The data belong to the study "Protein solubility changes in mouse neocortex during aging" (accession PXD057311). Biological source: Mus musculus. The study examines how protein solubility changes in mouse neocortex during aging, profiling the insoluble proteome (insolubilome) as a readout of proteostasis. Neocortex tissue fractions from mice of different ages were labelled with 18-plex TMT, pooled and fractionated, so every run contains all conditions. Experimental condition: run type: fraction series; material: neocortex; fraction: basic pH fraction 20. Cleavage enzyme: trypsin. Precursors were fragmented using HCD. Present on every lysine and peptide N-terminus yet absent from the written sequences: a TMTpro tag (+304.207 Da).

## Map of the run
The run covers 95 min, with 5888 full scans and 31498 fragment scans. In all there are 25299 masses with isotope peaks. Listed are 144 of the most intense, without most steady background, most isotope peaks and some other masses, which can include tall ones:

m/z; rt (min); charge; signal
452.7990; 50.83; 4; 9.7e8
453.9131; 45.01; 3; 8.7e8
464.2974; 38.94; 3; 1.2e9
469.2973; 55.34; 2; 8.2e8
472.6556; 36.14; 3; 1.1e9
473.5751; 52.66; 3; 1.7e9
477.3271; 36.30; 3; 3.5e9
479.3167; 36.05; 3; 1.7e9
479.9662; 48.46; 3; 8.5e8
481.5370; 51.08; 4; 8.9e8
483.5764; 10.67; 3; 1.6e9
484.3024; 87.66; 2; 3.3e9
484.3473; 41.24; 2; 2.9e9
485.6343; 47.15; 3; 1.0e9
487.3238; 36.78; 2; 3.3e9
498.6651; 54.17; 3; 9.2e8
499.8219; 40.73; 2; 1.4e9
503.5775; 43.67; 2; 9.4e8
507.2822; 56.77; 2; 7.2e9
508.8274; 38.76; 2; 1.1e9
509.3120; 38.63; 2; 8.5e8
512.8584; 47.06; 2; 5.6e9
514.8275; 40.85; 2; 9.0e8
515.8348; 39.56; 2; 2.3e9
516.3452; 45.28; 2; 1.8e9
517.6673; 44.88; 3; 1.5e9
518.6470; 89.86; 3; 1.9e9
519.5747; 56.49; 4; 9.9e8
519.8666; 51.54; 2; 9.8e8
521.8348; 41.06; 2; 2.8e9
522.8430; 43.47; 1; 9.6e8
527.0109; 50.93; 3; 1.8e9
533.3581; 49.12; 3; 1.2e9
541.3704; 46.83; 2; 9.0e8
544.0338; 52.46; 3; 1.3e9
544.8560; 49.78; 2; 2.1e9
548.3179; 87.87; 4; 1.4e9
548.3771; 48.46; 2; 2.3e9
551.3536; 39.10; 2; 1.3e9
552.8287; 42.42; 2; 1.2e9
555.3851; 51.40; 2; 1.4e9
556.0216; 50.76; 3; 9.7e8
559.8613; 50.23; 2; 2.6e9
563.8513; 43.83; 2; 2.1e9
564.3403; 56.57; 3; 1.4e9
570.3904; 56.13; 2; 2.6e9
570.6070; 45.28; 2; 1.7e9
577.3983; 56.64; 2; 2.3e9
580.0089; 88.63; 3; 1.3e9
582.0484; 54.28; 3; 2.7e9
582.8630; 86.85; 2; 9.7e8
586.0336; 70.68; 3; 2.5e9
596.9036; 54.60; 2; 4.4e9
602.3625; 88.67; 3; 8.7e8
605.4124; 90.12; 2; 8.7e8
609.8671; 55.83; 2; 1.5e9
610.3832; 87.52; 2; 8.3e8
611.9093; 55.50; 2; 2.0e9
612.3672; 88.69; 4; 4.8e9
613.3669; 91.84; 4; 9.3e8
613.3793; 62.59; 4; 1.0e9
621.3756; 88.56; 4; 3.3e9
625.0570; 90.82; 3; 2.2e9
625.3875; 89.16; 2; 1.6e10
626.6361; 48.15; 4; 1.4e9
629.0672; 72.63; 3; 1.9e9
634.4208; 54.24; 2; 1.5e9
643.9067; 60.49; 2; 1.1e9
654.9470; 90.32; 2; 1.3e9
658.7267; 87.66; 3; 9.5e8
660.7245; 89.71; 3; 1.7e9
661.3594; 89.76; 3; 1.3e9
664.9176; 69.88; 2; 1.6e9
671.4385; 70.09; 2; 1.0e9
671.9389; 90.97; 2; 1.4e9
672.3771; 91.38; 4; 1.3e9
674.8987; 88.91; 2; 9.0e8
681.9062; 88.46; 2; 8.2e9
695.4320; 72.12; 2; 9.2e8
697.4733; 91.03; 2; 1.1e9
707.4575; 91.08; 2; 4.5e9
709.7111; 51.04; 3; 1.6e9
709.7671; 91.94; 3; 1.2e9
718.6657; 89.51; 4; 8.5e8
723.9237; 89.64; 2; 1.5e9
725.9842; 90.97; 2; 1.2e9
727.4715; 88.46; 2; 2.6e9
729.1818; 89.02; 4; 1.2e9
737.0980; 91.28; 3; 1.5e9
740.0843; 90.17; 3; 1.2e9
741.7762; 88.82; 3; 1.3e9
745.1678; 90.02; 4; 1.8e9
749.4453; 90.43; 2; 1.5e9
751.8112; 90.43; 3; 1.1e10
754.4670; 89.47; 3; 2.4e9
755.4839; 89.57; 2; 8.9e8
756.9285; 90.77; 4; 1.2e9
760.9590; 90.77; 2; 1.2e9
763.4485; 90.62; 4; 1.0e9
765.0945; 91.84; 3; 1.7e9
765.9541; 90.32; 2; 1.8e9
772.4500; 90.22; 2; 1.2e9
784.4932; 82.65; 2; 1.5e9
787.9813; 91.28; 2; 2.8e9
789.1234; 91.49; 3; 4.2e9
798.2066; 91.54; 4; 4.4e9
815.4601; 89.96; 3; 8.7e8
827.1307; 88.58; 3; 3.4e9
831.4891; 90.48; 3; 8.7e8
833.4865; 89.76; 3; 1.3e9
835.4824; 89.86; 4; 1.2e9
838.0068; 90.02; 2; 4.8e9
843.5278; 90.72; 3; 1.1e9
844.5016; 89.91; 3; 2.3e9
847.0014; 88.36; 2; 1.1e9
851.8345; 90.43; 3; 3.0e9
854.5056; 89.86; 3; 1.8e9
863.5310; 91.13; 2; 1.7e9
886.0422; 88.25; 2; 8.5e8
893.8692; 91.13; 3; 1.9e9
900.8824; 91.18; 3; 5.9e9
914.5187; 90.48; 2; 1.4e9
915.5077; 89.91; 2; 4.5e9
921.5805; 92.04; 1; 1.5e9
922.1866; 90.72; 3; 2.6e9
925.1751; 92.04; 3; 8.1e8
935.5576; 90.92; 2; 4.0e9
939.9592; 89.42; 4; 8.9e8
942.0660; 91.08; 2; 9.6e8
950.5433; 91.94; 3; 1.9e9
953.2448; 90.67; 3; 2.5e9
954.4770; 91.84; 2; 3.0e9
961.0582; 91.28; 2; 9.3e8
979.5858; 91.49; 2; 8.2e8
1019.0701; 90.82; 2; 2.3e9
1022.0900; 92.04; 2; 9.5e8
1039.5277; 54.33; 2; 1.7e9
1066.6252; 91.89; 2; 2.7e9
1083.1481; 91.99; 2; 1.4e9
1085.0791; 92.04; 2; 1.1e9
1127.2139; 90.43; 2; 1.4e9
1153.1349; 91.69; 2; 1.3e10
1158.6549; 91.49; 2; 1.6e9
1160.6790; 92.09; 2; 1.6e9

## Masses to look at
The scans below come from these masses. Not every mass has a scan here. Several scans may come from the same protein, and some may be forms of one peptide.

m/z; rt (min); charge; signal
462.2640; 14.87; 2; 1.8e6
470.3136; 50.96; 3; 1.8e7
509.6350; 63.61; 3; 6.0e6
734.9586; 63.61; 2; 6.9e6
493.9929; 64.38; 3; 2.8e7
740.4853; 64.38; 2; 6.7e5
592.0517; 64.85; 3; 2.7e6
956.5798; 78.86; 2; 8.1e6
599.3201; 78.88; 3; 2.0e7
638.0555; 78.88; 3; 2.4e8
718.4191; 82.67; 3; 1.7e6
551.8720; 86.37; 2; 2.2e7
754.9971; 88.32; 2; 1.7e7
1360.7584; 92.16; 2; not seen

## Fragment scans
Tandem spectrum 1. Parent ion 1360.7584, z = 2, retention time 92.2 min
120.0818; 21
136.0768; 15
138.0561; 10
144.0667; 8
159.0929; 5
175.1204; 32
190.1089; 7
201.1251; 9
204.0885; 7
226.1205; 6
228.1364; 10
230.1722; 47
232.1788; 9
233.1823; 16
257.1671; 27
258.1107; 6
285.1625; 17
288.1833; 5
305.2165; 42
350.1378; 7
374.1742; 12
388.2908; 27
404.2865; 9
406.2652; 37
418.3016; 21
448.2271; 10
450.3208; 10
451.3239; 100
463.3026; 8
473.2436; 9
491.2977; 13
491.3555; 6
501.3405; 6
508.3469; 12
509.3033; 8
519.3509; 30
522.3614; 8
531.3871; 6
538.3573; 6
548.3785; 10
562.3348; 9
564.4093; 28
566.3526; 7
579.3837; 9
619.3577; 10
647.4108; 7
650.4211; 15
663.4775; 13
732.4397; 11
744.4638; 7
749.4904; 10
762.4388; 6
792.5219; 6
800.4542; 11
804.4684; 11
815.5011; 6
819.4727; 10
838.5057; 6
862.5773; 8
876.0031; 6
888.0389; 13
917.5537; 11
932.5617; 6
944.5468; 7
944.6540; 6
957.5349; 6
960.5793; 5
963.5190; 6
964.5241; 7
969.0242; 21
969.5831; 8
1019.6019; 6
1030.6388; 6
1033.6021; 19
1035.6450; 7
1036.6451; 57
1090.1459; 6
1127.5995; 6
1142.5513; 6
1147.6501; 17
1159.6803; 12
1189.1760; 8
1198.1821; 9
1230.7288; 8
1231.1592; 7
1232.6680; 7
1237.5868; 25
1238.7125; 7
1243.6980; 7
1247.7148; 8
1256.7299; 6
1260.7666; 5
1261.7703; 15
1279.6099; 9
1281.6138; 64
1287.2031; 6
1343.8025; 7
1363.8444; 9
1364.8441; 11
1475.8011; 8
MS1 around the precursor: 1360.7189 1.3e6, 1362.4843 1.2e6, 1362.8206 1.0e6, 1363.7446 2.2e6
Best candidate: WAGLSIGQDIEVALYSFDK 99%
Assigned peaks:
- 120.0818: immonium F
- 136.0768: immonium Y
- 159.0929: immonium W
- 305.2165: cleaved tag
- 451.3239: y1
- 463.3026: a1
- 491.2977: b1
- 562.3348: b2
- 566.3526: y2
- 619.3577: b3
- 732.4397: b4
- 800.4542: y4
- 819.4727: b5
- 932.5617: b6
- 963.5190: y5
- 964.5241: y5 iso1
- 1147.6501: y7
- 1232.6680: b9

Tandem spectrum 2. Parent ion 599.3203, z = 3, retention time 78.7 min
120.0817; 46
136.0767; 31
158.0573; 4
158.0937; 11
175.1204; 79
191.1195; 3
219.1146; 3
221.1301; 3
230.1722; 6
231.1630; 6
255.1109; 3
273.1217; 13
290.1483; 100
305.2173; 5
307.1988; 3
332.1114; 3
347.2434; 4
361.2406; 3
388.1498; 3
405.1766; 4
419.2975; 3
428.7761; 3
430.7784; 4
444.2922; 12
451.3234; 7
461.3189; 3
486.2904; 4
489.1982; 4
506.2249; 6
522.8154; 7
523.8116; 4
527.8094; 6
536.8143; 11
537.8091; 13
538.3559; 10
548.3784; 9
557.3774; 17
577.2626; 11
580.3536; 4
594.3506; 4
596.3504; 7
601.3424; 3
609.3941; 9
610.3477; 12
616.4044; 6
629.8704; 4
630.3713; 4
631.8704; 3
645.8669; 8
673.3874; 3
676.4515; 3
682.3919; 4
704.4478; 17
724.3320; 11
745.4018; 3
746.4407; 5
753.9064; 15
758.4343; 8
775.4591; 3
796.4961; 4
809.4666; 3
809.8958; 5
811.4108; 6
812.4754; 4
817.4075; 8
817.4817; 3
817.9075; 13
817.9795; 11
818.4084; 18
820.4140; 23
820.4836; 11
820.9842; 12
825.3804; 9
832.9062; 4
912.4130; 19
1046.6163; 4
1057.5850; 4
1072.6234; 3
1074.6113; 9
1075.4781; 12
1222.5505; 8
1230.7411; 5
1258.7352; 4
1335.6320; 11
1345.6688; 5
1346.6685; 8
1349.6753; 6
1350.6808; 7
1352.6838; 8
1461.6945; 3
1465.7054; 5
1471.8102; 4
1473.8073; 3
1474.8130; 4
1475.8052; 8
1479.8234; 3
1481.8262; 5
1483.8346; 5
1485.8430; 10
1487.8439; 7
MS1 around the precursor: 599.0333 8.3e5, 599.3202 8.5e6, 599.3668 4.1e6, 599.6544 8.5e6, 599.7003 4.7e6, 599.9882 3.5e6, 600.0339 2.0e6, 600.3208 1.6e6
Best candidate: RLFYSTFATDDR 99%
Assigned peaks:
- 120.0817: immonium F
- 136.0767: immonium Y
- 158.0937: y1-NH3
- 175.1204: y1
- 191.1195: int(FA-CO)
- 219.1146: int(FA)
- 231.1630: b1^2+
- 273.1217: y2-NH3
- 290.1483: y2
- 305.2173: cleaved tag
- 332.1114: int(TDD)
- 361.2406: b3^2+
- 388.1498: y3-NH3
- 405.1766: y3
- 461.3189: b1
- 486.2904: b5^2+
- 489.1982: y4-NH3
- 506.2249: y4
- 527.8094: b6-H2O^2+
- 536.8143: b6^2+
- 557.3774: b2-NH3
- 577.2626: y5
- 601.3424: b7-H2O^2+
- 610.3477: b7^2+
- 645.8669: b8^2+
- 704.4478: b3-NH3
- 724.3320: y6
- 753.9064: b10^2+
- 825.3804: y7
- 912.4130: y8
- 1072.6234: b6
- 1075.4781: y9
- 1222.5505: y10
- 1335.6320: y11
Probably mixed in: RWQIGEIASK [z=3] - y1 451.3234, y2 538.3559, y3 609.3941, b3 775.4591, b6 1074.6113, b8 1258.7352

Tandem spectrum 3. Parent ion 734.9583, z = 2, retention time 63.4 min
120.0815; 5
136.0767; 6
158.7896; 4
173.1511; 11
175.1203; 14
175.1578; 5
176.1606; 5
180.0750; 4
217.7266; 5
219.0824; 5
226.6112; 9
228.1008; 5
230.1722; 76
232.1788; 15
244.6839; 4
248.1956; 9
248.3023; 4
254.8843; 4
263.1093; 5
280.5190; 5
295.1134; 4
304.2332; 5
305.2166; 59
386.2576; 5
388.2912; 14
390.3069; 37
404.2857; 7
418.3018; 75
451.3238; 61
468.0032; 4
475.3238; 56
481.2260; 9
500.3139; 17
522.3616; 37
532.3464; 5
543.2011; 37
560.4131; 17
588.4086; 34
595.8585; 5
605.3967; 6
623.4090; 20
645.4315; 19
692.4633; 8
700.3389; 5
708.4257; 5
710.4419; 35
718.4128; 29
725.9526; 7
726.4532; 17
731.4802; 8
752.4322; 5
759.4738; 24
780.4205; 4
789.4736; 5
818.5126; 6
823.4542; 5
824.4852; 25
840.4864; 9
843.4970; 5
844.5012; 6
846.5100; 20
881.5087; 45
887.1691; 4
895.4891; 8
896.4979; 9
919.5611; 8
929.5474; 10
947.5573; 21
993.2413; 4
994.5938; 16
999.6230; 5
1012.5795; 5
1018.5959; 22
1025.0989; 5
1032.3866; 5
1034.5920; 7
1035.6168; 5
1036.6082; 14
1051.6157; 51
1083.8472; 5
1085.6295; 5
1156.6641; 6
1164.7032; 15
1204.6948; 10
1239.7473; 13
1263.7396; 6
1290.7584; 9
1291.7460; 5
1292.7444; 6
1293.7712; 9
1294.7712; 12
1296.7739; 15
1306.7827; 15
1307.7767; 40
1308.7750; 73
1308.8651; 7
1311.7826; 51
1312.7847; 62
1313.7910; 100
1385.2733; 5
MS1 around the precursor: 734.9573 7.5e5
Best candidate: LGLGNSTAK 99%
Assigned peaks:
- 305.2166: cleaved tag
- 390.3069: a1
- 418.3018: b1
- 451.3238: y1
- 475.3238: b2
- 522.3616: y2
- 560.4131: a3
- 588.4086: b3
- 605.3967: y3-H2O
- 623.4090: y3
- 645.4315: b4
- 710.4419: y4
- 725.9526: prec-H2O^2+
- 731.4802: a5
- 759.4738: b5
- 818.5126: a6
- 824.4852: y5
- 846.5100: b6
- 881.5087: y6
- 919.5611: a7
- 929.5474: b7-H2O
- 947.5573: b7
- 994.5938: y7
- 1018.5959: b8
- 1034.5920: y8-NH3
- 1051.6157: y8

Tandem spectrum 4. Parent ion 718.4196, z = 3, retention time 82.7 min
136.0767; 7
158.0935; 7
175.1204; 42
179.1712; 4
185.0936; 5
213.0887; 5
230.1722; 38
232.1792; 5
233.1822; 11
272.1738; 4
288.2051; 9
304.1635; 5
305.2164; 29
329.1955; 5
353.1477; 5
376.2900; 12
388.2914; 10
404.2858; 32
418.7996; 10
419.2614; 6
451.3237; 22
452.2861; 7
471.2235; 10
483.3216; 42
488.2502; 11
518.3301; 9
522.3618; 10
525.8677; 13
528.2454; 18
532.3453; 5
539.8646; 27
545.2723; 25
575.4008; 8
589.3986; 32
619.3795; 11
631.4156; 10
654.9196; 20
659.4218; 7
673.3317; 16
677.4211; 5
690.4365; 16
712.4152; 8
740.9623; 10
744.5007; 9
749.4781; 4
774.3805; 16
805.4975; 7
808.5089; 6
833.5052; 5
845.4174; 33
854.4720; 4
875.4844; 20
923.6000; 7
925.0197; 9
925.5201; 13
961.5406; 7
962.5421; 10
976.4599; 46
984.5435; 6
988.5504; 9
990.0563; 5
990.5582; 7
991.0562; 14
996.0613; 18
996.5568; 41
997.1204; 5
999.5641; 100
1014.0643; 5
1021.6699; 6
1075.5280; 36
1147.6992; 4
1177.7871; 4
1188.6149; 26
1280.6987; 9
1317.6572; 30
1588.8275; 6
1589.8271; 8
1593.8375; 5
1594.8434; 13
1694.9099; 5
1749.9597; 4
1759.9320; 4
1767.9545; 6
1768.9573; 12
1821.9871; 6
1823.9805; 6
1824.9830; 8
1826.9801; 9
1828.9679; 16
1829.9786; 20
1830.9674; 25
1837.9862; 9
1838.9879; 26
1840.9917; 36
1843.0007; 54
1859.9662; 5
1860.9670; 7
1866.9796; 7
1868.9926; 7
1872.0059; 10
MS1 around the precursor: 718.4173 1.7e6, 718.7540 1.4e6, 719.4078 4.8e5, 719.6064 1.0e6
Best candidate: VKEIVMATQGPSER 99%
Assigned peaks:
- 158.0935: y1-NH3
- 175.1204: y1
- 304.1635: y2
- 305.2164: cleaved tag
- 376.2900: a1
- 404.2858: b1
- 418.7996: b2^2+
- 471.2235: y4-NH3
- 483.3216: b3^2+
- 488.2502: y4
- 528.2454: y5-NH3
- 539.8646: b4^2+
- 545.2723: y5
- 589.3986: b5^2+
- 654.9196: b6^2+
- 673.3317: y6
- 690.4365: b7^2+
- 712.4152: prec-H2O^3+
- 740.9623: b8^2+
- 774.3805: y7
- 833.5052: b10^2+
- 845.4174: y8
- 875.4844: y13^2+
- 976.4599: y9
- 1075.5280: y10
- 1177.7871: b5
- 1188.6149: y11
- 1317.6572: y12
- 1749.9597: y13

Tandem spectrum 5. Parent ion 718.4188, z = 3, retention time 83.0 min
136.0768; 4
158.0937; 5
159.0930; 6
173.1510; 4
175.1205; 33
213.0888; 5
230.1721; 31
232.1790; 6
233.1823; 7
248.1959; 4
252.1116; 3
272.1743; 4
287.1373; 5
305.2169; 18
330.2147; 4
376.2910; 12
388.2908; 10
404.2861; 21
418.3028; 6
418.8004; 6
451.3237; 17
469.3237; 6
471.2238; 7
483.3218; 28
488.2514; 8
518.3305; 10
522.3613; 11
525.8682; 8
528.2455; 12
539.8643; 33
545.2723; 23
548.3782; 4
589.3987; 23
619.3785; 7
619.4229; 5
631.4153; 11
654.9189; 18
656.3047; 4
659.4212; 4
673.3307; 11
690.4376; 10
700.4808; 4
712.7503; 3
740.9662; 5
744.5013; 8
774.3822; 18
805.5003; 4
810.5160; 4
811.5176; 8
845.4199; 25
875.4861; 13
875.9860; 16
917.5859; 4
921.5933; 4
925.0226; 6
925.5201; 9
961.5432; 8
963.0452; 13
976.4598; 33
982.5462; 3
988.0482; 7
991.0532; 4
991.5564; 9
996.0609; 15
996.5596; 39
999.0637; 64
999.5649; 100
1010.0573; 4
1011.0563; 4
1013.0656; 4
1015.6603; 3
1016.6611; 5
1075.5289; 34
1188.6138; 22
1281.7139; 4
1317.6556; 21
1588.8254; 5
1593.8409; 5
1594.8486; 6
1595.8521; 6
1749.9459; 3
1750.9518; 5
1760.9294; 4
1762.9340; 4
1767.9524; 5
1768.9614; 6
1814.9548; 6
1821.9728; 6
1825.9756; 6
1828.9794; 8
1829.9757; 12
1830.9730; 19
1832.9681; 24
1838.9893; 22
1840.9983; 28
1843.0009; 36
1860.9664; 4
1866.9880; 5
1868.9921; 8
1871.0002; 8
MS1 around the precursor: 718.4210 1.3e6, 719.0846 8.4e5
Same precursor as scan 4 and at about the same time. Shared peaks include that scan's y6, y7, y8, y9, y10, y11, y12 and y13^2+.
Best candidate: VKEIVMATQGPSER 99%
Assigned peaks:
- 158.0937: y1-NH3
- 175.1205: y1
- 287.1373: y2-NH3
- 305.2169: cleaved tag
- 376.2910: a1
- 404.2861: b1
- 418.8004: b2^2+
- 471.2238: y4-NH3
- 483.3218: b3^2+
- 488.2514: y4
- 528.2455: y5-NH3
- 539.8643: b4^2+
- 545.2723: y5
- 589.3987: b5^2+
- 654.9189: b6^2+
- 656.3047: y6-NH3
- 673.3307: y6
- 690.4376: b7^2+
- 712.7503: prec-NH3^3+
- 740.9662: b8^2+
- 774.3822: y7
- 845.4199: y8
- 875.4861: y13^2+
- 875.9860: y13^2+ iso1
- 976.4598: y9
- 1075.5289: y10
- 1188.6138: y11
- 1317.6556: y12

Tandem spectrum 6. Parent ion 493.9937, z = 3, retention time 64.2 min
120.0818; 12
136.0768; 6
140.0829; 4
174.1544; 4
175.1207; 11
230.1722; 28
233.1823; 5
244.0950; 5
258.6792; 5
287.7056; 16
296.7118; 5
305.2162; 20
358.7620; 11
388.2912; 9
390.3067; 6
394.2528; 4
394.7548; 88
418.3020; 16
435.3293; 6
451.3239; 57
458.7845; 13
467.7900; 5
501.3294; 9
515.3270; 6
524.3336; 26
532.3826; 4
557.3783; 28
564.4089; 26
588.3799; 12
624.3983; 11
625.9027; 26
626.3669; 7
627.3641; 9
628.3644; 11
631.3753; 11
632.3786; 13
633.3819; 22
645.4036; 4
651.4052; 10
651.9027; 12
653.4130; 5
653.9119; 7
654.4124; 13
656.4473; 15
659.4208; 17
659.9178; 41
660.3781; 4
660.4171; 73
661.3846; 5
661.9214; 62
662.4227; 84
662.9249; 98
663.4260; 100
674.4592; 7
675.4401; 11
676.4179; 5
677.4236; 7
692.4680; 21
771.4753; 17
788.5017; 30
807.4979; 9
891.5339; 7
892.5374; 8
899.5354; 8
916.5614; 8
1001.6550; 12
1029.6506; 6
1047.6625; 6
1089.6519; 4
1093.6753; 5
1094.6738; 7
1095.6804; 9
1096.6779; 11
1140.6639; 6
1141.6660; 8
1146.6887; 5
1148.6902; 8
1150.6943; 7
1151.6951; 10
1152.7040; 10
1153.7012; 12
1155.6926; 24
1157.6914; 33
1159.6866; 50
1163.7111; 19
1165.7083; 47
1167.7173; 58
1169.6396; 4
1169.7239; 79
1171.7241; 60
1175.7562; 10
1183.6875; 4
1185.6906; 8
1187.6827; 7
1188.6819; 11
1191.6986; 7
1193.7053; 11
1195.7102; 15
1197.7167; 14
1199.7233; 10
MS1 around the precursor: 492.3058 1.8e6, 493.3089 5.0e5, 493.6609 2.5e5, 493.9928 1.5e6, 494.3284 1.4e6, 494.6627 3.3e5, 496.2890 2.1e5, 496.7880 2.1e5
Best candidate: LRVDQLK 99%
Assigned peaks:
- 287.7056: b2^2+
- 305.2162: cleaved tag
- 390.3067: a1
- 394.7548: b4^2+
- 418.3020: b1
- 451.3239: y1
- 458.7845: b5^2+
- 515.3270: b6^2+
- 557.3783: b2-NH3
- 564.4089: y2
- 656.4473: b3-NH3
- 674.4592: y3-H2O
- 675.4401: y3-NH3
- 692.4680: y3
- 771.4753: b4-NH3
- 788.5017: b4
- 807.4979: y4
- 899.5354: b5-NH3
- 916.5614: b5
- 1001.6550: a6
- 1029.6506: b6

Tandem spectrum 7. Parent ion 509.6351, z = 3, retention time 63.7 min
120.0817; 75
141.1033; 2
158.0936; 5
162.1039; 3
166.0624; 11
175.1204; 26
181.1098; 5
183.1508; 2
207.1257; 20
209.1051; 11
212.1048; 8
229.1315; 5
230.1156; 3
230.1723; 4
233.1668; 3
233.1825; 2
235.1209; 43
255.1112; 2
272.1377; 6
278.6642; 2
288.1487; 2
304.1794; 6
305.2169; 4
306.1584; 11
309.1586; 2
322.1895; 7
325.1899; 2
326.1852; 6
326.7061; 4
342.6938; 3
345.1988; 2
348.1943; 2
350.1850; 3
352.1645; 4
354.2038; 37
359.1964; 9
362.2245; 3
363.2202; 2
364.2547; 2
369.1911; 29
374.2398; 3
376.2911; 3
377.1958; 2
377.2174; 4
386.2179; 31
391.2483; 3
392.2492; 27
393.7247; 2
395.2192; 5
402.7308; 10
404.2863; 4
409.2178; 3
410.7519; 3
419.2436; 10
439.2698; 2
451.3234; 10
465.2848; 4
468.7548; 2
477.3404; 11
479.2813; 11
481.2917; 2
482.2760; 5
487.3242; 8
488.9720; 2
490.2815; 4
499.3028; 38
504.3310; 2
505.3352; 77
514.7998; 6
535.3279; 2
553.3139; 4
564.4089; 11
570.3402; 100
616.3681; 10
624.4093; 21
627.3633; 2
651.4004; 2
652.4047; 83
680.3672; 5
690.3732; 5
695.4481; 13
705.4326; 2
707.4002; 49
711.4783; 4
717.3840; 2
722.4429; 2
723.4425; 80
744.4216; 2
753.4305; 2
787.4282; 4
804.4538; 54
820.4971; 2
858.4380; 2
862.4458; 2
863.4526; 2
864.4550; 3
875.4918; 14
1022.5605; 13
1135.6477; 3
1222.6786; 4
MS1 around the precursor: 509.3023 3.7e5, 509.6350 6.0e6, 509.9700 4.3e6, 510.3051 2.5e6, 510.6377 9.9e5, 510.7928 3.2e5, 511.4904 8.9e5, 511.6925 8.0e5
Best candidate: SLFAPHALPNR 99%
Assigned peaks:
- 120.0817: immonium F
- 158.0936: y1-NH3
- 175.1204: y1
- 181.1098: int(HA-CO)
- 207.1257: int(PH-CO)
- 209.1051: int(HA)
- 212.1048: int(PN)
- 235.1209: int(PH)
- 272.1377: y2-NH3
- 305.2169: cleaved tag
- 306.1584: int(APH)
- 322.1895: int(HAL)
- 325.1899: int(LPN)
- 354.2038: y6^2+
- 364.2547: a1
- 369.1911: y3-NH3
- 377.1958: int(APHA)
- 386.2179: y3
- 392.2492: b1
- 402.7308: y7^2+
- 419.2436: int(PHAL)
- 477.3404: a2
- 479.2813: b6^2+
- 481.2917: y4-H2O
- 482.2760: y4-NH3
- 487.3242: b2-H2O
- 499.3028: y4
- 505.3352: b2
- 514.7998: b7^2+
- 553.3139: y5-NH3
- 570.3402: y5
- 624.4093: a3
- 652.4047: b3
- 690.3732: y6-NH3
- 695.4481: a4
- 705.4326: b4-H2O
- 707.4002: y6
- 723.4425: b4
- 787.4282: y7-NH3
- 804.4538: y7
- 820.4971: b5
- 875.4918: y8
- 1022.5605: y9
- 1135.6477: y10

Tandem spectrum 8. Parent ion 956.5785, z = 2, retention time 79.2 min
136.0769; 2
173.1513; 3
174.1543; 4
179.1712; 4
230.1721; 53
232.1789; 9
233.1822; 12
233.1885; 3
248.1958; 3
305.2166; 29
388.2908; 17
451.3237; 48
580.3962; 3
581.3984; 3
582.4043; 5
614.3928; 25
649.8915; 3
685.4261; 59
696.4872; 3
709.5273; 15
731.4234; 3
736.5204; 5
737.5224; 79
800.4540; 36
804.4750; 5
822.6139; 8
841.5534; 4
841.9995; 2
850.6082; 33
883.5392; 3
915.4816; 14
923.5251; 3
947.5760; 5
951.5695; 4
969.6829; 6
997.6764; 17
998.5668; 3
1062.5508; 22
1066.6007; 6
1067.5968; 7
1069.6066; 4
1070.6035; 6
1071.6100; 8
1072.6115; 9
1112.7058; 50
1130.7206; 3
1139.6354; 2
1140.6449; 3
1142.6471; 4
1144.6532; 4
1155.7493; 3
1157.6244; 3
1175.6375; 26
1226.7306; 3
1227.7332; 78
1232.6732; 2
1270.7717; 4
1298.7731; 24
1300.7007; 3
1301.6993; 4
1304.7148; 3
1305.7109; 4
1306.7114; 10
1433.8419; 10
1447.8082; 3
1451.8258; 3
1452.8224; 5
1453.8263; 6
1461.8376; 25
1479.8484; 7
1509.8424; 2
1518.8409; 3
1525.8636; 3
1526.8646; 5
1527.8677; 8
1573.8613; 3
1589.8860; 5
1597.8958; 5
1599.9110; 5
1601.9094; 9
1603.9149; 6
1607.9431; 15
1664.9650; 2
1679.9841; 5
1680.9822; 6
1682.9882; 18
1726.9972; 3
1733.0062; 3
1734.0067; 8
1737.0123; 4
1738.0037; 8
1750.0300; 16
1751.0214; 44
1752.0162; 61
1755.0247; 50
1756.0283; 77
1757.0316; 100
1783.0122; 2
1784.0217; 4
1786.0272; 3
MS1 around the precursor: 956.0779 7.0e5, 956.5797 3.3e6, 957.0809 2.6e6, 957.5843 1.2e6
Best candidate: KIFDDAYK 99%
Assigned peaks:
- 136.0769: immonium Y
- 305.2166: cleaved tag
- 451.3237: y1
- 614.3928: y2
- 649.8915: b6^2+
- 685.4261: y3
- 709.5273: a1
- 731.4234: b7^2+
- 737.5224: b1
- 800.4540: y4
- 822.6139: a2
- 850.6082: b2
- 915.4816: y5
- 947.5760: prec-H2O^2+
- 969.6829: a3
- 997.6764: b3
- 1062.5508: y6
- 1112.7058: b4
- 1157.6244: y7-H2O
- 1175.6375: y7
- 1227.7332: b5
- 1270.7717: a6
- 1298.7731: b6
- 1433.8419: a7
- 1461.8376: b7

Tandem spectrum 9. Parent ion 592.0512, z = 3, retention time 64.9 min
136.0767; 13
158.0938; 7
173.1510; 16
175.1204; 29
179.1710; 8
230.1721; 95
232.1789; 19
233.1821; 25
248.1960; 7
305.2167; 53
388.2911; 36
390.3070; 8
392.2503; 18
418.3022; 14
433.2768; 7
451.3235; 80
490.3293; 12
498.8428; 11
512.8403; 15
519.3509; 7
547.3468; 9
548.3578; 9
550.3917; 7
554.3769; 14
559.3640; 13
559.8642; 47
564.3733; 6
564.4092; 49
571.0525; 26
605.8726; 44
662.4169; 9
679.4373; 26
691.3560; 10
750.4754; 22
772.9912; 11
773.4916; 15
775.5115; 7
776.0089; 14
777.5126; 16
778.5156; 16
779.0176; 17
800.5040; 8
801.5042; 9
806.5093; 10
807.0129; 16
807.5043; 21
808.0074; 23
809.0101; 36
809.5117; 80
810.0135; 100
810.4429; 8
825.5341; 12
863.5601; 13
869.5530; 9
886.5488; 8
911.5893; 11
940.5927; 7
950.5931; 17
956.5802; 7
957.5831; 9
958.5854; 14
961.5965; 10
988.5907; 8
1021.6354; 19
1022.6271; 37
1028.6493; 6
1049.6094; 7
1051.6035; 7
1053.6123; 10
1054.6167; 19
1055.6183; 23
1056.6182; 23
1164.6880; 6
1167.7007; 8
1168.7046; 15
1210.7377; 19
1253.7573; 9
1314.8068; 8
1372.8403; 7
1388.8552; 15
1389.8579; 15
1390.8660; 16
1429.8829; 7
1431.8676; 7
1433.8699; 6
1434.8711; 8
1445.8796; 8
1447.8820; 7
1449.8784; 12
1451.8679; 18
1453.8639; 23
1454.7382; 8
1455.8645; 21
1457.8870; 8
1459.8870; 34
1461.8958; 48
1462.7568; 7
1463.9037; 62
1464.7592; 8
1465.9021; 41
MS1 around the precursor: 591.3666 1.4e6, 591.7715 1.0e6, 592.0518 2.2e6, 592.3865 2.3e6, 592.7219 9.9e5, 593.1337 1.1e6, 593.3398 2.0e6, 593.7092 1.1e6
Best candidate: SKSLADIK 99%
Assigned peaks:
- 305.2167: cleaved tag
- 392.2503: b1
- 451.3235: y1
- 512.8403: b4^2+
- 548.3578: b5^2+
- 564.4092: y2
- 605.8726: b6^2+
- 662.4169: b7^2+
- 679.4373: y3
- 750.4754: y4
- 863.5601: y5
- 911.5893: b3
- 950.5931: y6
- 1210.7377: b6

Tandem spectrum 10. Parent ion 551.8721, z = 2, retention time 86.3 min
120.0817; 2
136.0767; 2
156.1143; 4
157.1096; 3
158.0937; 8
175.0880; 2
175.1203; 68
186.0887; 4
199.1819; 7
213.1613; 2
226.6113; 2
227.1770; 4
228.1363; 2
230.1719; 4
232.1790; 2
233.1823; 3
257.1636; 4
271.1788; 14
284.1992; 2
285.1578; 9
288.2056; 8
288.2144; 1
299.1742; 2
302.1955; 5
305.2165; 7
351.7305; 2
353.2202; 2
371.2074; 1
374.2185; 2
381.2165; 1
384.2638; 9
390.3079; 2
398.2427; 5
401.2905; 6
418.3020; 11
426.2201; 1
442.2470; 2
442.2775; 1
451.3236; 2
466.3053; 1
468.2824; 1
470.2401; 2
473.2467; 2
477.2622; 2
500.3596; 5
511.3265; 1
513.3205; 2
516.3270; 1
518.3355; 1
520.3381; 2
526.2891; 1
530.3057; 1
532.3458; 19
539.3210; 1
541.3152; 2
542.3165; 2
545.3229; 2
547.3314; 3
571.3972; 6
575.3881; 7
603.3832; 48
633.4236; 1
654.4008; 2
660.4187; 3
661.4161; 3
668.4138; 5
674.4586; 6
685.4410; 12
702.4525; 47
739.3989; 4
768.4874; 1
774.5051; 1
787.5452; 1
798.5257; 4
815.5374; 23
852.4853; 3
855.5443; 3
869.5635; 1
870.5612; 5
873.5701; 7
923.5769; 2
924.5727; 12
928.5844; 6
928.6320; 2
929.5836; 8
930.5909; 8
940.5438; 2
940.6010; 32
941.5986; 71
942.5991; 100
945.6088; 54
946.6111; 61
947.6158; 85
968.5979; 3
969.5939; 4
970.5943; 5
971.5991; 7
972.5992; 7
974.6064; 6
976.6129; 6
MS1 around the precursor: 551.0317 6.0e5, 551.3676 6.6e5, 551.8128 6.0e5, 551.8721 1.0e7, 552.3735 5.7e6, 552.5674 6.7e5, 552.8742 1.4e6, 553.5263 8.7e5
Best candidate: LNAVLIR 99%
Assigned peaks:
- 157.1096: y1-H2O
- 158.0937: y1-NH3
- 175.1203: y1
- 271.1788: y2-NH3
- 284.1992: int(AVL)
- 285.1578: int(NAV)
- 288.2056: y2
- 305.2165: cleaved tag
- 384.2638: y3-NH3
- 390.3079: a1
- 398.2427: int(NAVL)
- 401.2905: y3
- 418.3020: b1
- 500.3596: y4
- 532.3458: b2
- 571.3972: y5
- 575.3881: a3
- 603.3832: b3
- 668.4138: y6-NH3
- 674.4586: a4
- 685.4410: y6
- 702.4525: b4
- 787.5452: a5
- 815.5374: b5

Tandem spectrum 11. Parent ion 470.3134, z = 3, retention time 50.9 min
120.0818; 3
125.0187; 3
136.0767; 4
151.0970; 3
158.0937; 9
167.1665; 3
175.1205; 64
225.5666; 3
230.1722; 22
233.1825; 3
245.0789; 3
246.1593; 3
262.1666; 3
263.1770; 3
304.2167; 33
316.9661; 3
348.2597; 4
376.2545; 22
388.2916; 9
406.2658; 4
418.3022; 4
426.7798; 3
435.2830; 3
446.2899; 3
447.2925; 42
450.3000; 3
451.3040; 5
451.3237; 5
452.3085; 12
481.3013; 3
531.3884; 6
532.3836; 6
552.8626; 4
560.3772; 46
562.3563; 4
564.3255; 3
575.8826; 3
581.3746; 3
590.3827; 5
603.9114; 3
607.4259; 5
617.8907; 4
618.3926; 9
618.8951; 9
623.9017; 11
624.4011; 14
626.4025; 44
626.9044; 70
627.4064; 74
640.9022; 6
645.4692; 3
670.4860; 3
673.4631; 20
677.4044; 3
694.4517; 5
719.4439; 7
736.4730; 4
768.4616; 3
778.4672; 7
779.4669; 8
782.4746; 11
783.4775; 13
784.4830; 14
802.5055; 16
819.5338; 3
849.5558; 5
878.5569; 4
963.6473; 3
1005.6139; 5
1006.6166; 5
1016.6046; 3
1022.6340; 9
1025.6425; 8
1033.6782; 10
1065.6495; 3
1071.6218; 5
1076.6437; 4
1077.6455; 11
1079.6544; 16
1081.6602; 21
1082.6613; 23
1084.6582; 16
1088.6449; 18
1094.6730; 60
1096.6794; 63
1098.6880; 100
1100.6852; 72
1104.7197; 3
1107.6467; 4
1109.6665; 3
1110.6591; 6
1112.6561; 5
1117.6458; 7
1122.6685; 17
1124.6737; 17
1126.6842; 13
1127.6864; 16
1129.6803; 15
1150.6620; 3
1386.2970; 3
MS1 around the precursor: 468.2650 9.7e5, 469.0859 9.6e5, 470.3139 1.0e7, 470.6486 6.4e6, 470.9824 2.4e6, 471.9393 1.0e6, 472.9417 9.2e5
Best candidate: AALLEKR 85%
Assigned peaks:
- 158.0937: y1-NH3
- 175.1205: y1
- 304.2167: y2^2+
- 348.2597: a1
- 376.2545: b1
- 447.2925: b2
- 532.3836: a3
- 560.3772: b3
- 607.4259: y2
- 645.4692: a4
- 673.4631: b4
- 719.4439: y3-NH3
- 736.4730: y3
- 802.5055: b5
- 849.5558: y4
- 1033.6782: y6

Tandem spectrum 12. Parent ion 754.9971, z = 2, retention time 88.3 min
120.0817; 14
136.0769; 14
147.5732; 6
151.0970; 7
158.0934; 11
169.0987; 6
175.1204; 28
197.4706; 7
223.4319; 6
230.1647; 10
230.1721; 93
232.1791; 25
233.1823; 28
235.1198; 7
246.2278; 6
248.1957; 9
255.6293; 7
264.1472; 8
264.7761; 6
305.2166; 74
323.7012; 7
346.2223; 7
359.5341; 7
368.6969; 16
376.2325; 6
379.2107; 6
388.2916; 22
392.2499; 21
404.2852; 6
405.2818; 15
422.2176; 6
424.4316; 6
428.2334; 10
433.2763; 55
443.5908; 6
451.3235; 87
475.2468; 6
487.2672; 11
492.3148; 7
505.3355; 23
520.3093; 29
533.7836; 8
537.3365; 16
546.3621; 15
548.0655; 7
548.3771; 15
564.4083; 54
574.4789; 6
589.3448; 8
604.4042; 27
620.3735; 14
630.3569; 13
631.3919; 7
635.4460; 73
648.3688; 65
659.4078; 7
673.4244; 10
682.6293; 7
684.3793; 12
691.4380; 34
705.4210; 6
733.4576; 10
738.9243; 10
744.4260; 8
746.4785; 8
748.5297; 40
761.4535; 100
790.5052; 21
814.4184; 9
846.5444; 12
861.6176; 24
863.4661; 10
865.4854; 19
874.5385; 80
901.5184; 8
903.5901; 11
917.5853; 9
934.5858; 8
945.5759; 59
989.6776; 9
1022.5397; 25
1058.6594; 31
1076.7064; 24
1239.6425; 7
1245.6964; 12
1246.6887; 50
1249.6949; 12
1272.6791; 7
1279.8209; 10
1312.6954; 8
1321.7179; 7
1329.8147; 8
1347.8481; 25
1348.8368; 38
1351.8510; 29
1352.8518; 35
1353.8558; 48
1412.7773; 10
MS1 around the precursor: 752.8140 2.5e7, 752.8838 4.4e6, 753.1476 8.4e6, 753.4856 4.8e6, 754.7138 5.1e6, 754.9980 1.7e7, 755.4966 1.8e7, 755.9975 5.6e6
Best candidate: QSQLLALK 90%
Assigned peaks:
- 305.2166: cleaved tag
- 405.2818: a1
- 433.2763: b1
- 451.3235: y1
- 492.3148: a2
- 520.3093: b2
- 564.4083: y2
- 620.3735: a3
- 630.3569: b3-H2O
- 635.4460: y3
- 648.3688: b3
- 733.4576: a4
- 744.4260: b4-NH3
- 746.4785: prec-NH3^2+
- 748.5297: y4
- 761.4535: b4
- 846.5444: a5
- 861.6176: y5
- 874.5385: b5
- 917.5853: a6
- 945.5759: b6
- 989.6776: y6
- 1058.6594: b7
- 1076.7064: y7

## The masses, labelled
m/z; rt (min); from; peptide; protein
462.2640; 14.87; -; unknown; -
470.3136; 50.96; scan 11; AALLEKR; Camsap2
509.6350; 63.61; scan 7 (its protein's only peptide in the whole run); SLFAPHALPNR; Zdhhc8 (rests on one peptide)
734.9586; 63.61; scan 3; LGLGNSTAK; Herc1
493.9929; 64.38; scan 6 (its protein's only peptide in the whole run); LRVDQLK; Gosr2 (rests on one peptide)
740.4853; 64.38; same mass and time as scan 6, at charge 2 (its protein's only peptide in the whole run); LRVDQLK; Gosr2 (rests on one peptide)
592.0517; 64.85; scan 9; SKSLADIK; Camsap2
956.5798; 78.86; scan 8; KIFDDAYK; Nsf
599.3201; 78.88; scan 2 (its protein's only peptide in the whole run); RLFYSTFATDDR; Echs1 (rests on one peptide)
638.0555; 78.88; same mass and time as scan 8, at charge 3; KIFDDAYK; Nsf
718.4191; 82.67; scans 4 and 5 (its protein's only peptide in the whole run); VKEIVMATQGPSER; Ppfibp2 (rests on one peptide)
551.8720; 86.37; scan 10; LNAVLIR; Arhgef11
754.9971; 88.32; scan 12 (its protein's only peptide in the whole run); QSQLLALK; Cdk5rap3 (rests on one peptide)
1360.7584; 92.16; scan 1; WAGLSIGQDIEVALYSFDK; Nsf

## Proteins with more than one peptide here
- Scans 1 and 8: 2 peptides of Vesicle-fusing ATPase (Nsf, P46460). These scans cover residues 69-87 and 587-594 of its 744 residues.
- Scans 9 and 11: 2 peptides of Calmodulin-regulated spectrin-associated protein 2 (Camsap2, Q8C1B1). These scans cover residues 816-823 and 1152-1158 of its 1461 residues.